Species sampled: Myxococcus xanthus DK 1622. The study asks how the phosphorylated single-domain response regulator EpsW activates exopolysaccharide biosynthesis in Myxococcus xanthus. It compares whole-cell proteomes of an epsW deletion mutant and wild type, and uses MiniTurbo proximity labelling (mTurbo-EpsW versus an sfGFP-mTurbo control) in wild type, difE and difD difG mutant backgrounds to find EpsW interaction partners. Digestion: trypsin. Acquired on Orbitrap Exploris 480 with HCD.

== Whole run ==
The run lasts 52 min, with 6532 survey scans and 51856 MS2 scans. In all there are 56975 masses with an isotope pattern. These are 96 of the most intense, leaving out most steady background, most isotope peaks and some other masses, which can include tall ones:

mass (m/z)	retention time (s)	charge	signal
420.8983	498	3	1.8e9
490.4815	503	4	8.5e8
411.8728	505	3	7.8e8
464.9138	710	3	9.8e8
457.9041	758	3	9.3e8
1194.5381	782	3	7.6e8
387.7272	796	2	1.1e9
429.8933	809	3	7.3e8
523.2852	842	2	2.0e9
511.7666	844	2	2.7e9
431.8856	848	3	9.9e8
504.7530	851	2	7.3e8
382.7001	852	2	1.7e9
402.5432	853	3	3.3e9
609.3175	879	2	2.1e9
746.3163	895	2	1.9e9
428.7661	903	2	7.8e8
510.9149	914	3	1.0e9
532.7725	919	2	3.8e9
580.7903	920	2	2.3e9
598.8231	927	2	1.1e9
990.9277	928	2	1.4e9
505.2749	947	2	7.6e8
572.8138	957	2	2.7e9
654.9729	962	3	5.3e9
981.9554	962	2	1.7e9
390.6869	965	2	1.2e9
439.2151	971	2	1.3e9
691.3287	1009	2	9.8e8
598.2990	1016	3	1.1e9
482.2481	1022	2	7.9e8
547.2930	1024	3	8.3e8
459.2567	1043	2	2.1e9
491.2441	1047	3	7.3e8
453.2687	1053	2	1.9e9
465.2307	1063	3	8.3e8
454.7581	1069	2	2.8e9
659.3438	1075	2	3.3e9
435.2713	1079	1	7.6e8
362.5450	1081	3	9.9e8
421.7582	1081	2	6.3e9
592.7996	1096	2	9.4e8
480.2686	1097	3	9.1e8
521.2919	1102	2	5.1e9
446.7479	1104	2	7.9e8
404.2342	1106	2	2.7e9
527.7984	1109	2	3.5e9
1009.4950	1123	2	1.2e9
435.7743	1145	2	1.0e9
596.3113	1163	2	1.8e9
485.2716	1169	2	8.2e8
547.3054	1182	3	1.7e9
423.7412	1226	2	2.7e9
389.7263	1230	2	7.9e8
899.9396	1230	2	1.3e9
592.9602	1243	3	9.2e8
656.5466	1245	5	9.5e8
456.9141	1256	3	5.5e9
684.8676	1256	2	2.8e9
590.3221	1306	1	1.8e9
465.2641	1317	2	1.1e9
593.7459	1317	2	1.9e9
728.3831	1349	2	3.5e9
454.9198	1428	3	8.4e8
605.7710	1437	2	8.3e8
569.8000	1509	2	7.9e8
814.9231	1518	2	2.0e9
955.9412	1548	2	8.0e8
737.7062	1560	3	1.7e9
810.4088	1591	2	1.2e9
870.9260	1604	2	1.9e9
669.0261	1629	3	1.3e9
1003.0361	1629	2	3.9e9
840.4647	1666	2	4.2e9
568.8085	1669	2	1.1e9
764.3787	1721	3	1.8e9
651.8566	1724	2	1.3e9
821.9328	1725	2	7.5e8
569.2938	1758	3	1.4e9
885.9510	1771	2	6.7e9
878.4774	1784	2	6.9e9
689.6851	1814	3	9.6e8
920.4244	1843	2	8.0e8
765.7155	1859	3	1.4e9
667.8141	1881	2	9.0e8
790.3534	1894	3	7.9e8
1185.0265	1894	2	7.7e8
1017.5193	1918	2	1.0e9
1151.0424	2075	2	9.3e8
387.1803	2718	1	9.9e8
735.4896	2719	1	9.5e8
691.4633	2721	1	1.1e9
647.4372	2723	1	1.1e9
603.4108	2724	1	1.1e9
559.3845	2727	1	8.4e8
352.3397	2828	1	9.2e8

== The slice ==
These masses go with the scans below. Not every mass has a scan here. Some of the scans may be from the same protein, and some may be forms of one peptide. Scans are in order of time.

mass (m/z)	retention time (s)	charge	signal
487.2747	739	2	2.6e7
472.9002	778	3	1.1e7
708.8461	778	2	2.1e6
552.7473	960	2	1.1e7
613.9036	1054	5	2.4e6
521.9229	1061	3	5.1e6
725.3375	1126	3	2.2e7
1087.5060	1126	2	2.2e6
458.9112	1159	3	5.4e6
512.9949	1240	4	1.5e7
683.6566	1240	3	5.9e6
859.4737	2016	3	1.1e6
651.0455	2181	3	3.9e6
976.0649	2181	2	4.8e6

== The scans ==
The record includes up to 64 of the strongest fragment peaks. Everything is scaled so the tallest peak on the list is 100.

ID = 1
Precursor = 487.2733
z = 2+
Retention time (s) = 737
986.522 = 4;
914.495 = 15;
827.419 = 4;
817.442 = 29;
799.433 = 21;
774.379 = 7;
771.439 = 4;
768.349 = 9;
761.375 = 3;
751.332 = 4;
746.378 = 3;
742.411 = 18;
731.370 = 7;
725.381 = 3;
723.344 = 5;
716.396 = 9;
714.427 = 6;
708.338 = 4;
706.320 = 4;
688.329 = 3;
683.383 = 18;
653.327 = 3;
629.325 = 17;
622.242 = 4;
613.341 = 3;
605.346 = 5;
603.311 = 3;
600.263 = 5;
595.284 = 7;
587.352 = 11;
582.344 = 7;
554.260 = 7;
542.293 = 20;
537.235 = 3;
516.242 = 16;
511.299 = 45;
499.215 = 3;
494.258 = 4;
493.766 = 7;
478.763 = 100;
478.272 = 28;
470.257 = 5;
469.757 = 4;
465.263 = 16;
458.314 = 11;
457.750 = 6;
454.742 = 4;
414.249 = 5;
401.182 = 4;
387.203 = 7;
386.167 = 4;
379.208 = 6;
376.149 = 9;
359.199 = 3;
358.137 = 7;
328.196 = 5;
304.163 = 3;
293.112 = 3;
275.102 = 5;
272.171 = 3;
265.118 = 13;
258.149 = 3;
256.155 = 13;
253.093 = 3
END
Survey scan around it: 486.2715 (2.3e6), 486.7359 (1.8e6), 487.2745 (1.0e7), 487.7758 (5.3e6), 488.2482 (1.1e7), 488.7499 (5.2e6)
Likeliest peptide: RTEELLGR
Certainty: very high
Identified fragments: 328.196 = y3-NH3, 387.203 = b3, 458.314 = y4, 478.272 = parent-H2O++, 478.763 = parent-NH3++, 499.215 = b4-NH3, 516.242 = b4, 587.352 = y5, 629.325 = b5, 716.396 = y6, 725.381 = b6-NH3, 742.411 = b6, 771.439 = a7, 799.433 = b7, 817.442 = y7

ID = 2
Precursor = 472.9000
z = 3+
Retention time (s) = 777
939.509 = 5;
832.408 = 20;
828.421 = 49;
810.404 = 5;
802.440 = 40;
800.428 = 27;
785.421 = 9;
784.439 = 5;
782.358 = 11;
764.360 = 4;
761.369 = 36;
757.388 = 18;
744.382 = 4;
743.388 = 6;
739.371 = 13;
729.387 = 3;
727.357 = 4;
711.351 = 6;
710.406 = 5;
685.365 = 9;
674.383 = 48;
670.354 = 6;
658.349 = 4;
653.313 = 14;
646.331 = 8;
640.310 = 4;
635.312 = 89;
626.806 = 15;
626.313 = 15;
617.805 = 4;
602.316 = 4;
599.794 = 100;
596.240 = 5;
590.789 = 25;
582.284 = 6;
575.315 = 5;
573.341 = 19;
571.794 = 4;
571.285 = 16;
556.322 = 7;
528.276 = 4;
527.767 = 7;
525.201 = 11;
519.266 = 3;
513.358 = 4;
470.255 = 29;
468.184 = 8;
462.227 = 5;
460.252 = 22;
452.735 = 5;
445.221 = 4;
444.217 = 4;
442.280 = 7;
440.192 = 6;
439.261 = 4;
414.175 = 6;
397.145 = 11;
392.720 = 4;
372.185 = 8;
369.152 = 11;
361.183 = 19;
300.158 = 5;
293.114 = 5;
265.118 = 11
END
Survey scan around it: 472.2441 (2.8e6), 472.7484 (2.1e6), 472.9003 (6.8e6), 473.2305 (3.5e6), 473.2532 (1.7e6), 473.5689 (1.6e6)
Likeliest peptide: FAGSDHQTLVEGR
Certainty: very high
Identified fragments: 361.183 = y3, 392.720 = y7-H2O++, 397.145 = int(GSDH), 414.175 = b8-NH3++, 460.252 = y4, 468.184 = int(SDHQ), 470.255 = y8++, 527.767 = y9++, 571.285 = y10++, 573.341 = y5, 590.789 = y11-H2O++, 599.794 = y11++, 626.313 = y12-H2O++, 626.806 = y12-NH3++, 635.312 = y12++, 674.383 = y6, 784.439 = y7-H2O, 785.421 = y7-NH3, 802.440 = y7, 939.509 = y8

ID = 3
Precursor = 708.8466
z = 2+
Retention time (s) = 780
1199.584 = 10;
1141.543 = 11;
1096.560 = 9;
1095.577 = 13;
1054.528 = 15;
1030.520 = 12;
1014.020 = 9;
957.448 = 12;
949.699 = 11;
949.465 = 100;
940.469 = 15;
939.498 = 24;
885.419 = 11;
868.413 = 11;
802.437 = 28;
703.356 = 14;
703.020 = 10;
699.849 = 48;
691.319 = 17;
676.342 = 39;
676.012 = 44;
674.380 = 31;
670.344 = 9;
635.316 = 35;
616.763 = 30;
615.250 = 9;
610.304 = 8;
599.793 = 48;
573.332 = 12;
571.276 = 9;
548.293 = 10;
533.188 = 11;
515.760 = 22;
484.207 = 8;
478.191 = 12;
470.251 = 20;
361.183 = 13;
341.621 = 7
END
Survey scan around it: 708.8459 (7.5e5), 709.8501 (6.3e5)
Same neutral mass as scan 2, at another charge and at about the same time. Shared peaks include scan 2's y5, y6, y7, y8, y8++, y10++, y11++ and y12++.
Likeliest peptide: FAGSDHQTLVEGR
Certainty: very high
Identified fragments: 361.183 = y3, 470.251 = y8++, 478.191 = b5, 571.276 = y10++, 573.332 = y5, 599.793 = y11++, 615.250 = b6, 635.316 = y12++, 674.380 = y6, 699.849 = parent-H2O++, 802.437 = y7, 939.498 = y8, 957.448 = b9, 1054.528 = y9, 1141.543 = y10

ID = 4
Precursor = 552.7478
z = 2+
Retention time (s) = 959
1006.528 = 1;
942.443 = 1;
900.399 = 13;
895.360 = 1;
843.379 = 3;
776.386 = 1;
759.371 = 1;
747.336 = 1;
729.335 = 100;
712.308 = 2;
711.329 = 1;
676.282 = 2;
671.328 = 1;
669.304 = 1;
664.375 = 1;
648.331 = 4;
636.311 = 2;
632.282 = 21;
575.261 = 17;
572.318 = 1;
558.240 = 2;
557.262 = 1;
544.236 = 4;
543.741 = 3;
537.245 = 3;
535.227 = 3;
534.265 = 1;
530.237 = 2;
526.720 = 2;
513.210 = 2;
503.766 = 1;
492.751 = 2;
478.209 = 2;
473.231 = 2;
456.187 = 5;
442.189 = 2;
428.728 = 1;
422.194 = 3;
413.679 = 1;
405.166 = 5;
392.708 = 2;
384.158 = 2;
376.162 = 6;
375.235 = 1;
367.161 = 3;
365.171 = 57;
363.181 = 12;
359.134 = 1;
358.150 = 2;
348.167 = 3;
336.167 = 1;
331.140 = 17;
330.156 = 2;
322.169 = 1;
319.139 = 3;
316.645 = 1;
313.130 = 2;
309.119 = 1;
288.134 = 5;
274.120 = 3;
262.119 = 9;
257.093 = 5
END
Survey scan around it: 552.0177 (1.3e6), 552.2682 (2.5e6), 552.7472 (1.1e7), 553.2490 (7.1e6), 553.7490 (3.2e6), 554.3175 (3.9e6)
Likeliest peptide: GFGNPGPDMGR
Certainty: very high
Identified fragments: 262.119 = b3, 288.134 = y5++, 316.645 = y6++, 319.139 = int(FGN), 348.167 = a4, 358.150 = b4-H2O, 359.134 = b4-NH3, 363.181 = y3, 365.171 = y7++, 367.161 = int(PGPD), 376.162 = b4, 413.679 = y8-NH3++, 422.194 = y8++, 442.189 = y9-NH3++, 456.187 = b5-NH3, 478.209 = y4, 513.210 = b6-NH3, 530.237 = b6, 543.741 = parent-H2O++, 544.236 = parent-NH3++, 575.261 = y5, 632.282 = y6, 711.329 = y7-H2O, 712.308 = y7-NH3, 729.335 = y7, 843.379 = y8, 900.399 = y9

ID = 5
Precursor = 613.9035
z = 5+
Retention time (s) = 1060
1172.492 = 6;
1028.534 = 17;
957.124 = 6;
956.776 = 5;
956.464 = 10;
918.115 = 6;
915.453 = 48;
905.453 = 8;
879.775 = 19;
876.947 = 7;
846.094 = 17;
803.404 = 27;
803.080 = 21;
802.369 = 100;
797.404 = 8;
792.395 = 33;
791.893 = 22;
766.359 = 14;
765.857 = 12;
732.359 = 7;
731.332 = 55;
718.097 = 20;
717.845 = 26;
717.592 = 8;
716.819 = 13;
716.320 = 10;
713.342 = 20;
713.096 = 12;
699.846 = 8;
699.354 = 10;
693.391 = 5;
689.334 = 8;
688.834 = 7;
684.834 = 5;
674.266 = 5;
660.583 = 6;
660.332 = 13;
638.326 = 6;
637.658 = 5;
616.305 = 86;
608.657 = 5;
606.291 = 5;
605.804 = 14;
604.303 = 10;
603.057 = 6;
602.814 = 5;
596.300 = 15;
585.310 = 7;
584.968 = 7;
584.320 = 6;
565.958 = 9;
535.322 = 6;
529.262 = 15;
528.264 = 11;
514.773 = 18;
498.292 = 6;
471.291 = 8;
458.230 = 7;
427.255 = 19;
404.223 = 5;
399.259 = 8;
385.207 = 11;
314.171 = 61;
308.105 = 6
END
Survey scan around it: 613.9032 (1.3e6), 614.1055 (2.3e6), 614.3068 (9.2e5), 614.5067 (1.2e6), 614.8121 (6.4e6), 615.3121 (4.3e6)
Likeliest peptide: VVDDTEGRPWTGGLGQDDEKARPDAPVGK
Certainty: very high
Identified fragments: 314.171 = b3, 471.291 = y5, 528.264 = y15+++, 565.958 = y16+++, 584.320 = y11++, 584.968 = y17+++, 637.658 = y19+++, 699.354 = y13++, 716.320 = b7, 791.893 = y15++, 792.395 = y15++ M+1, 803.080 = y23+++, 846.094 = y24+++, 876.947 = y17++, 879.775 = y25+++, 905.453 = y18++, 918.115 = y26+++, 956.464 = y27+++
Likely also present: AELLADPDTQR [z=2] - 404.223 = y3, 427.255 = b4, 498.292 = b5, 616.305 = y5, 731.332 = y6, 802.369 = y7, 915.453 = y8, 1028.534 = y9

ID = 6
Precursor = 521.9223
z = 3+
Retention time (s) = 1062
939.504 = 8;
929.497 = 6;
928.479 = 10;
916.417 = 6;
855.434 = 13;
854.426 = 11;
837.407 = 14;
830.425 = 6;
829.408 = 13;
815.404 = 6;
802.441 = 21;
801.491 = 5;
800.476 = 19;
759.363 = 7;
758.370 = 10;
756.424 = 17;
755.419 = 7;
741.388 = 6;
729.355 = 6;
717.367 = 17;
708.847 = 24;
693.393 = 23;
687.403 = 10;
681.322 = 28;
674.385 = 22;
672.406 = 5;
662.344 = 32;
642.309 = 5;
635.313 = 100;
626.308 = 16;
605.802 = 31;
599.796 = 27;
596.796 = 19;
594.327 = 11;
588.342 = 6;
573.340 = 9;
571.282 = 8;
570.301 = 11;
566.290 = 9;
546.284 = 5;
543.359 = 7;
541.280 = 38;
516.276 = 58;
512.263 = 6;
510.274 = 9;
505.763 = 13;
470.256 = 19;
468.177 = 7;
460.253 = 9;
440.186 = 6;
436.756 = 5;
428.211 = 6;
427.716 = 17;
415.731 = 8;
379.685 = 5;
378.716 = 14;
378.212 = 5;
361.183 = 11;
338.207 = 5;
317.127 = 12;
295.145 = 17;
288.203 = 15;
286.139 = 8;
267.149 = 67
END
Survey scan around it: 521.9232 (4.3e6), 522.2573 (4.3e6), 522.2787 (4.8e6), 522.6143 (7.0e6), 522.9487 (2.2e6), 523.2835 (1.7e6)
Compared with scan 3, this peptide measures about 147.07 Da heavier. The peaks in common include that scan's y5, y6, y7, y8, y8++, y10++, y11++ and y12++.
Likeliest peptide: FFAGSDHQTLVEGR
Certainty: very high
Identified fragments: 267.149 = a2, 286.139 = int(VEG), 295.145 = b2, 361.183 = y3, 460.253 = y4, 470.256 = y8++, 571.282 = y10++, 573.340 = y5, 599.796 = y11++, 626.308 = y12-H2O++, 635.313 = y12++, 674.385 = y6, 708.847 = y13++, 802.441 = y7, 939.504 = y8

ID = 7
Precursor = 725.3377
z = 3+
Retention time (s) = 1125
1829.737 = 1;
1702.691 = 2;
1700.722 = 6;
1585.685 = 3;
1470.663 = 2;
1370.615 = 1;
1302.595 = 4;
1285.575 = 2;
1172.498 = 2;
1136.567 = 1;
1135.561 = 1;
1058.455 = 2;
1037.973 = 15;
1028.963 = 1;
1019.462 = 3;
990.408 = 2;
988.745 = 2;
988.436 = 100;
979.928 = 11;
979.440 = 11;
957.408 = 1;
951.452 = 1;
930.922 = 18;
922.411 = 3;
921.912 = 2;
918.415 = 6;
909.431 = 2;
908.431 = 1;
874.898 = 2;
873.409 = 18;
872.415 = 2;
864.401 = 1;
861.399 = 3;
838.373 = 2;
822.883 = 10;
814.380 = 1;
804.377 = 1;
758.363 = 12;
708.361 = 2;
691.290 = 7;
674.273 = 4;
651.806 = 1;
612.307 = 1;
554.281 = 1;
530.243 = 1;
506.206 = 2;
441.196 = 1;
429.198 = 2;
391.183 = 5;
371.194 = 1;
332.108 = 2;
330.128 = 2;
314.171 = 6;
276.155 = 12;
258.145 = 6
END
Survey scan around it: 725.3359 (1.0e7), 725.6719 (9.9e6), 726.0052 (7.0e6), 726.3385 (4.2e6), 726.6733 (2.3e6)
Likeliest peptide: VVDDTEGRPWTGGLGQDDEK
Certainty: very high
Identified fragments: 258.145 = y2-H2O, 276.155 = y2, 314.171 = b3, 330.128 = int(VDD), 332.108 = int(DDT), 391.183 = y3, 429.198 = b4, 506.206 = y4, 530.243 = b5, 651.806 = y12++, 691.290 = y6, 758.363 = y14++, 804.377 = y7, 814.380 = y15-NH3++, 822.883 = y15++, 861.399 = y8, 864.401 = y16-H2O++, 872.415 = b8, 873.409 = y16++, 918.415 = y9, 921.912 = y17-H2O++, 922.411 = y17-NH3++, 930.922 = y17++, 951.452 = b9-H2O, 979.440 = y18-H2O++, 979.928 = y18-NH3++, 988.436 = y18++, 1019.462 = y10, 1028.963 = y19-H2O++, 1037.973 = y19++, 1285.575 = y12-NH3, 1302.595 = y12

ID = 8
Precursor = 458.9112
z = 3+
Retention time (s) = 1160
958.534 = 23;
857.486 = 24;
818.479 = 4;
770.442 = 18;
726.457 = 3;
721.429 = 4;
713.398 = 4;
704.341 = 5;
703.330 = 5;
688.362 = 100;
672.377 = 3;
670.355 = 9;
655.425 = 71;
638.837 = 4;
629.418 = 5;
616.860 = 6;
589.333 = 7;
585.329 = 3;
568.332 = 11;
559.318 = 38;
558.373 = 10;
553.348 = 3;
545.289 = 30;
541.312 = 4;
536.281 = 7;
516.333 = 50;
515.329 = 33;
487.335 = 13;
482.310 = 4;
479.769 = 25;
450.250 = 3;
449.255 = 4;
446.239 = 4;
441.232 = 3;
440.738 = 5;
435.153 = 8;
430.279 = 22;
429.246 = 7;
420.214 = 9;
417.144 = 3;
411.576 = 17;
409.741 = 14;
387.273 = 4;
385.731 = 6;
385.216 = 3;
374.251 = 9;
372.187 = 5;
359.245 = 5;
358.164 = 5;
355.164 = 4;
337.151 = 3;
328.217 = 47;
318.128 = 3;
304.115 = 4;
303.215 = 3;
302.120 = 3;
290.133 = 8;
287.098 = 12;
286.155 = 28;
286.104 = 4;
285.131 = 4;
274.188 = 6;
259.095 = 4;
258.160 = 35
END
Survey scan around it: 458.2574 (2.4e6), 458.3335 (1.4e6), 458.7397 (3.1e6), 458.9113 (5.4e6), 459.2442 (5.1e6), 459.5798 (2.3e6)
Likeliest peptide: VWMTSDPALAKR
Certainty: very high
Identified fragments: 258.160 = a2, 286.104 = int(TSD-H2O), 286.155 = b2, 290.133 = int(WM-CO), 303.215 = y2, 304.115 = int(TSD), 318.128 = int(WM), 328.217 = y6++, 374.251 = y3, 385.731 = y7++, 429.246 = y8++, 435.153 = int(MTSD), 479.769 = y9++, 487.335 = y4, 536.281 = y10-H2O++, 545.289 = y10++, 558.373 = y5, 655.425 = y6, 857.486 = y8, 958.534 = y9

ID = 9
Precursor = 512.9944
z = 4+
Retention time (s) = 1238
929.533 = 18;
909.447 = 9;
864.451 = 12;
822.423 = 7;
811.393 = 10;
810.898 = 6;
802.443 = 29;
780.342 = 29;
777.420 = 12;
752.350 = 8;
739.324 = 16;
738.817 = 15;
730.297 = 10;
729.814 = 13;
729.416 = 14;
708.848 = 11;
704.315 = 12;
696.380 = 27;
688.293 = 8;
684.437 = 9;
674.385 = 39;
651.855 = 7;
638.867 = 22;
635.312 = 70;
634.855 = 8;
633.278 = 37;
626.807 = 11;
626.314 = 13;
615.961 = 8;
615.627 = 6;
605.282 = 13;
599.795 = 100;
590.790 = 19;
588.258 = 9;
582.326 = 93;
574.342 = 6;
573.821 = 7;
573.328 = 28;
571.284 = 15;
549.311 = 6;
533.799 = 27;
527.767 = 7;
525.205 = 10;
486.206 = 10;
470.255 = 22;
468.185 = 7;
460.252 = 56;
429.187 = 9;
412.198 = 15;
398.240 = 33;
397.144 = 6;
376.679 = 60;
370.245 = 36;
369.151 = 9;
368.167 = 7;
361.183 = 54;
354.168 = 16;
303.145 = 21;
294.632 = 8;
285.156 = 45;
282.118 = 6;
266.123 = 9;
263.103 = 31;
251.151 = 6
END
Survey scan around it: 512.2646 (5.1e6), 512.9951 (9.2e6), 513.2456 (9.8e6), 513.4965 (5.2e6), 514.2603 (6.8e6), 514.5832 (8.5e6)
Against scan 6, the neutral mass is about 485.20 Da heavier. The peaks in common include that scan's y5, y6, y7, y8++, y10++, y11++, y12++ and y13++. Shifted by that mass: scan 6's b2 to 780.342 (b7 here).
Likeliest peptide: GFSHGFFAGSDHQTLVEGR
Certainty: very high
Identified fragments: 266.123 = int(HQ), 282.118 = int(SHG), 361.183 = y3, 397.144 = int(GSDH), 429.187 = b4, 460.252 = y4, 468.185 = int(SDHQ), 470.255 = y8++, 486.206 = b5, 527.767 = y9++, 571.284 = y10++, 573.328 = y5, 590.790 = y11-H2O++, 599.795 = y11++, 605.282 = a6, 615.627 = y17+++, 615.961 = y17+++ M+1, 626.314 = y12-H2O++, 626.807 = y12-NH3++, 633.278 = b6, 635.312 = y12++, 674.385 = y6, 688.293 = b13++, 708.848 = y13++, 729.814 = b14-H2O++, 730.297 = b14-NH3++, 738.817 = b14++, 739.324 = b14++ M+1, 752.350 = a7, 780.342 = b7, 802.443 = y7, 810.898 = y15++, 811.393 = y15++ M+1

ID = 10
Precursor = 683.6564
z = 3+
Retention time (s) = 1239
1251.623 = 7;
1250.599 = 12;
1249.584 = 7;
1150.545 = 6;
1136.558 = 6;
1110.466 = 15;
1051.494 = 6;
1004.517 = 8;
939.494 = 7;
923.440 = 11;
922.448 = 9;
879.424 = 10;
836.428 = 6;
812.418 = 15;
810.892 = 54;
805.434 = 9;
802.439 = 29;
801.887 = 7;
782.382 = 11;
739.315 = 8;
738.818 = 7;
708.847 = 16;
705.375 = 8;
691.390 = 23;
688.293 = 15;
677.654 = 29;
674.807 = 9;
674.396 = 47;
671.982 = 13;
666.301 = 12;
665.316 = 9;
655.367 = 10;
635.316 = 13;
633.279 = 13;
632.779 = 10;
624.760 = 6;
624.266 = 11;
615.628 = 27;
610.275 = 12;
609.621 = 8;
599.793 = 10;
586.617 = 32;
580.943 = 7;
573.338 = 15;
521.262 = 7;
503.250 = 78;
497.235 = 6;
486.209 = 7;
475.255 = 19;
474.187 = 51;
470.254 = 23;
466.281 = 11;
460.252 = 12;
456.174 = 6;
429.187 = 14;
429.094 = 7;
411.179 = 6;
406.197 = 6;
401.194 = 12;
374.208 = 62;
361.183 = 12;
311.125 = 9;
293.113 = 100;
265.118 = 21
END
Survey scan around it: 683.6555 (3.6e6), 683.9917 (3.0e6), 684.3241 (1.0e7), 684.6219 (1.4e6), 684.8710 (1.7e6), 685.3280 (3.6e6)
The same neutral mass as scan 9, in a different charge state and at about the same time. Shared peaks include that scan's y5, y7, y8++, y11++, y12++, y13++, y15++ and y17+++.
Likeliest peptide: GFSHGFFAGSDHQTLVEGR
Certainty: very high
Identified fragments: 361.183 = y3, 401.194 = a4, 411.179 = b4-H2O, 429.187 = b4, 460.252 = y4, 470.254 = y8++, 486.209 = b5, 573.338 = y5, 586.617 = y16+++, 599.793 = y11++, 615.628 = y17+++, 624.266 = b12++, 633.279 = b6, 635.316 = y12++, 677.654 = parent-H2O+++, 688.293 = b13++, 708.847 = y13++, 738.818 = b14++, 739.315 = b14++ M+1, 782.382 = y14++, 801.887 = y15-H2O++, 802.439 = y7, 810.892 = y15++, 879.424 = y16++, 939.494 = y8, 1110.466 = b11, 1251.623 = y12-H2O

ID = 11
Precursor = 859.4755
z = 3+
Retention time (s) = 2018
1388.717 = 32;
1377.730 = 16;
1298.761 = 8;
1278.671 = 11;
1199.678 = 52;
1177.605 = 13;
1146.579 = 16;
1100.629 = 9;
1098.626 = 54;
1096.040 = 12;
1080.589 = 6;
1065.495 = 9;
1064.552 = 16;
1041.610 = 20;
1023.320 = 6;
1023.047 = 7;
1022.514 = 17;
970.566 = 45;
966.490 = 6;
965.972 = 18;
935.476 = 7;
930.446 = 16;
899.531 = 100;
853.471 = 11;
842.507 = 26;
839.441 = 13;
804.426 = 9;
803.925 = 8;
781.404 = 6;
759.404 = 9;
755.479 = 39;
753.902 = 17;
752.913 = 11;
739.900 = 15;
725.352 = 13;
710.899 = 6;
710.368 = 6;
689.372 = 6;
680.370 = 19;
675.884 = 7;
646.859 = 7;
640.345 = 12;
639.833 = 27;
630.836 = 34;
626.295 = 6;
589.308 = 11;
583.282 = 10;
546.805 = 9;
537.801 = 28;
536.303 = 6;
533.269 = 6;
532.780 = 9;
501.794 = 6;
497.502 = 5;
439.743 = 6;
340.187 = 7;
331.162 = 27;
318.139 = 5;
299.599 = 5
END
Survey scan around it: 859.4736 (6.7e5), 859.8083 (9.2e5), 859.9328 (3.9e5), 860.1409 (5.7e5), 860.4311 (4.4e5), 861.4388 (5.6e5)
Likeliest peptide: GEPEGRVPLELTVTGAAGSPLTVLGR
Certainty: high
Identified fragments: 340.187 = int(PLE), 532.780 = b10++, 589.308 = b11++, 626.295 = b6, 630.836 = b12-H2O++, 639.833 = b12++, 680.370 = b13-H2O++, 689.372 = b13++, 725.352 = b7, 739.900 = b14++, 755.479 = y7, 759.404 = b15-H2O++, 803.925 = b16++, 804.426 = b16++ M+1, 839.441 = b17++, 842.507 = y8, 853.471 = parent-H2O+++, 899.531 = y9, 970.566 = y10, 1041.610 = y11, 1064.552 = b10, 1098.626 = y12, 1177.605 = b11, 1199.678 = y13, 1278.671 = b12, 1298.761 = y14, 1377.730 = b13

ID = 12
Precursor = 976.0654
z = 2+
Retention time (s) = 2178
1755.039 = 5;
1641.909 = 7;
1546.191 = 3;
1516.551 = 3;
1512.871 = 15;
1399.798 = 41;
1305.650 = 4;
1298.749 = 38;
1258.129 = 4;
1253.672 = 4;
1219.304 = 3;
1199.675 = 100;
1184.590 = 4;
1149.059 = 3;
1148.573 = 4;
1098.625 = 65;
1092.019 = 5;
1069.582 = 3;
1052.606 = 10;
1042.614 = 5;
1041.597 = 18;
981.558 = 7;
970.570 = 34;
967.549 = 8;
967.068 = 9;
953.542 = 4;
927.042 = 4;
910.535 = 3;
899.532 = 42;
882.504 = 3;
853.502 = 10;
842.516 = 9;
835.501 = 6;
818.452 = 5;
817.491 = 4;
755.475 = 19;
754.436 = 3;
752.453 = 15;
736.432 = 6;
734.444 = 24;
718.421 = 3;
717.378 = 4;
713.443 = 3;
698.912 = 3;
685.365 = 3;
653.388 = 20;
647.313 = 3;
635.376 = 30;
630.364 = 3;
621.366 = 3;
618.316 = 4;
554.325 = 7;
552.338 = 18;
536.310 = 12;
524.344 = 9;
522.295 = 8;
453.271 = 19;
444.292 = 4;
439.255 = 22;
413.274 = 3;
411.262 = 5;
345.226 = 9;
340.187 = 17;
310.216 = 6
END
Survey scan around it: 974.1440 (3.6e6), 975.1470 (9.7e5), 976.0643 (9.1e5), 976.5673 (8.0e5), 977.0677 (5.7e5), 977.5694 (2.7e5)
Relative to scan 11, the neutral mass is about 625.29 Da lighter. The peaks in common include scan 11's y7, y8, y9, y10, y11, y12, y13 and y14. Moved by the same mass: that scan's b10 to 439.255 (b4 here), b12 to 653.388 (b6 here), b13 to 752.453 (b7 here).
Likeliest peptide: VPLELTVTGAAGSPLTVLGR
Certainty: very high
Identified fragments: 310.216 = b3, 340.187 = int(PLE), 345.226 = y3, 411.262 = a4, 439.255 = b4, 444.292 = y4, 453.271 = int(PLEL), 524.344 = a5, 552.338 = b5, 635.376 = b6-H2O, 653.388 = b6, 734.444 = b7-H2O, 752.453 = b7, 755.475 = y7, 835.501 = b8-H2O, 842.516 = y8, 853.502 = b8, 882.504 = y9-NH3, 899.532 = y9, 910.535 = b9, 953.542 = y10-NH3, 967.068 = parent-H2O++, 967.549 = parent-NH3++, 970.570 = y10, 981.558 = b10, 1041.597 = y11, 1052.606 = b11, 1098.625 = y12, 1199.675 = y13, 1298.749 = y14, 1399.798 = y15, 1512.871 = y16, 1641.909 = y17

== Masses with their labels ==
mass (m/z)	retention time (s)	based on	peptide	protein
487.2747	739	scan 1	RTEELLGR	Peptidase, U32 family (Q1D047)
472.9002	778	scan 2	FAGSDHQTLVEGR	Peptidase, U32 family (Q1D047)
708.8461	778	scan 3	FAGSDHQTLVEGR	Peptidase, U32 family (Q1D047)
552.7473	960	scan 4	GFGNPGPDMGR	Peptidase, U32 family (Q1D047)
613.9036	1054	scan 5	VVDDTEGRPWTGGLGQDDEKARPDAPVGK	Peptidase, U32 family (Q1D047)
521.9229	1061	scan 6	FFAGSDHQTLVEGR	Peptidase, U32 family (Q1D047)
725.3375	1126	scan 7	VVDDTEGRPWTGGLGQDDEK	Peptidase, U32 family (Q1D047)
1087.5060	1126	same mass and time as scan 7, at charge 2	VVDDTEGRPWTGGLGQDDEK	Peptidase, U32 family (Q1D047)
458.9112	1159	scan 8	VWMTSDPALAKR	Peptidase, U32 family (Q1D047)
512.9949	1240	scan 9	GFSHGFFAGSDHQTLVEGR	Peptidase, U32 family (Q1D047)
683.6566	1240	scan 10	GFSHGFFAGSDHQTLVEGR	Peptidase, U32 family (Q1D047)
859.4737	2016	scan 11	GEPEGRVPLELTVTGAAGSPLTVLGR	Peptidase, U32 family (Q1D047)
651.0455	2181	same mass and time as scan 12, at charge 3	VPLELTVTGAAGSPLTVLGR	Peptidase, U32 family (Q1D047)
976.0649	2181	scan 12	VPLELTVTGAAGSPLTVLGR	Peptidase, U32 family (Q1D047)

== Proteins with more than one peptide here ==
- Scans 1, 2, 3, 4, 5, 6, 7, 8, 9, 10, 11 and 12: 10 peptides of Peptidase, U32 family (MXAN_5839, Q1D047). These scans cover residues 293-311, 333-361, 414-424 and 431-475 of its 878 residues.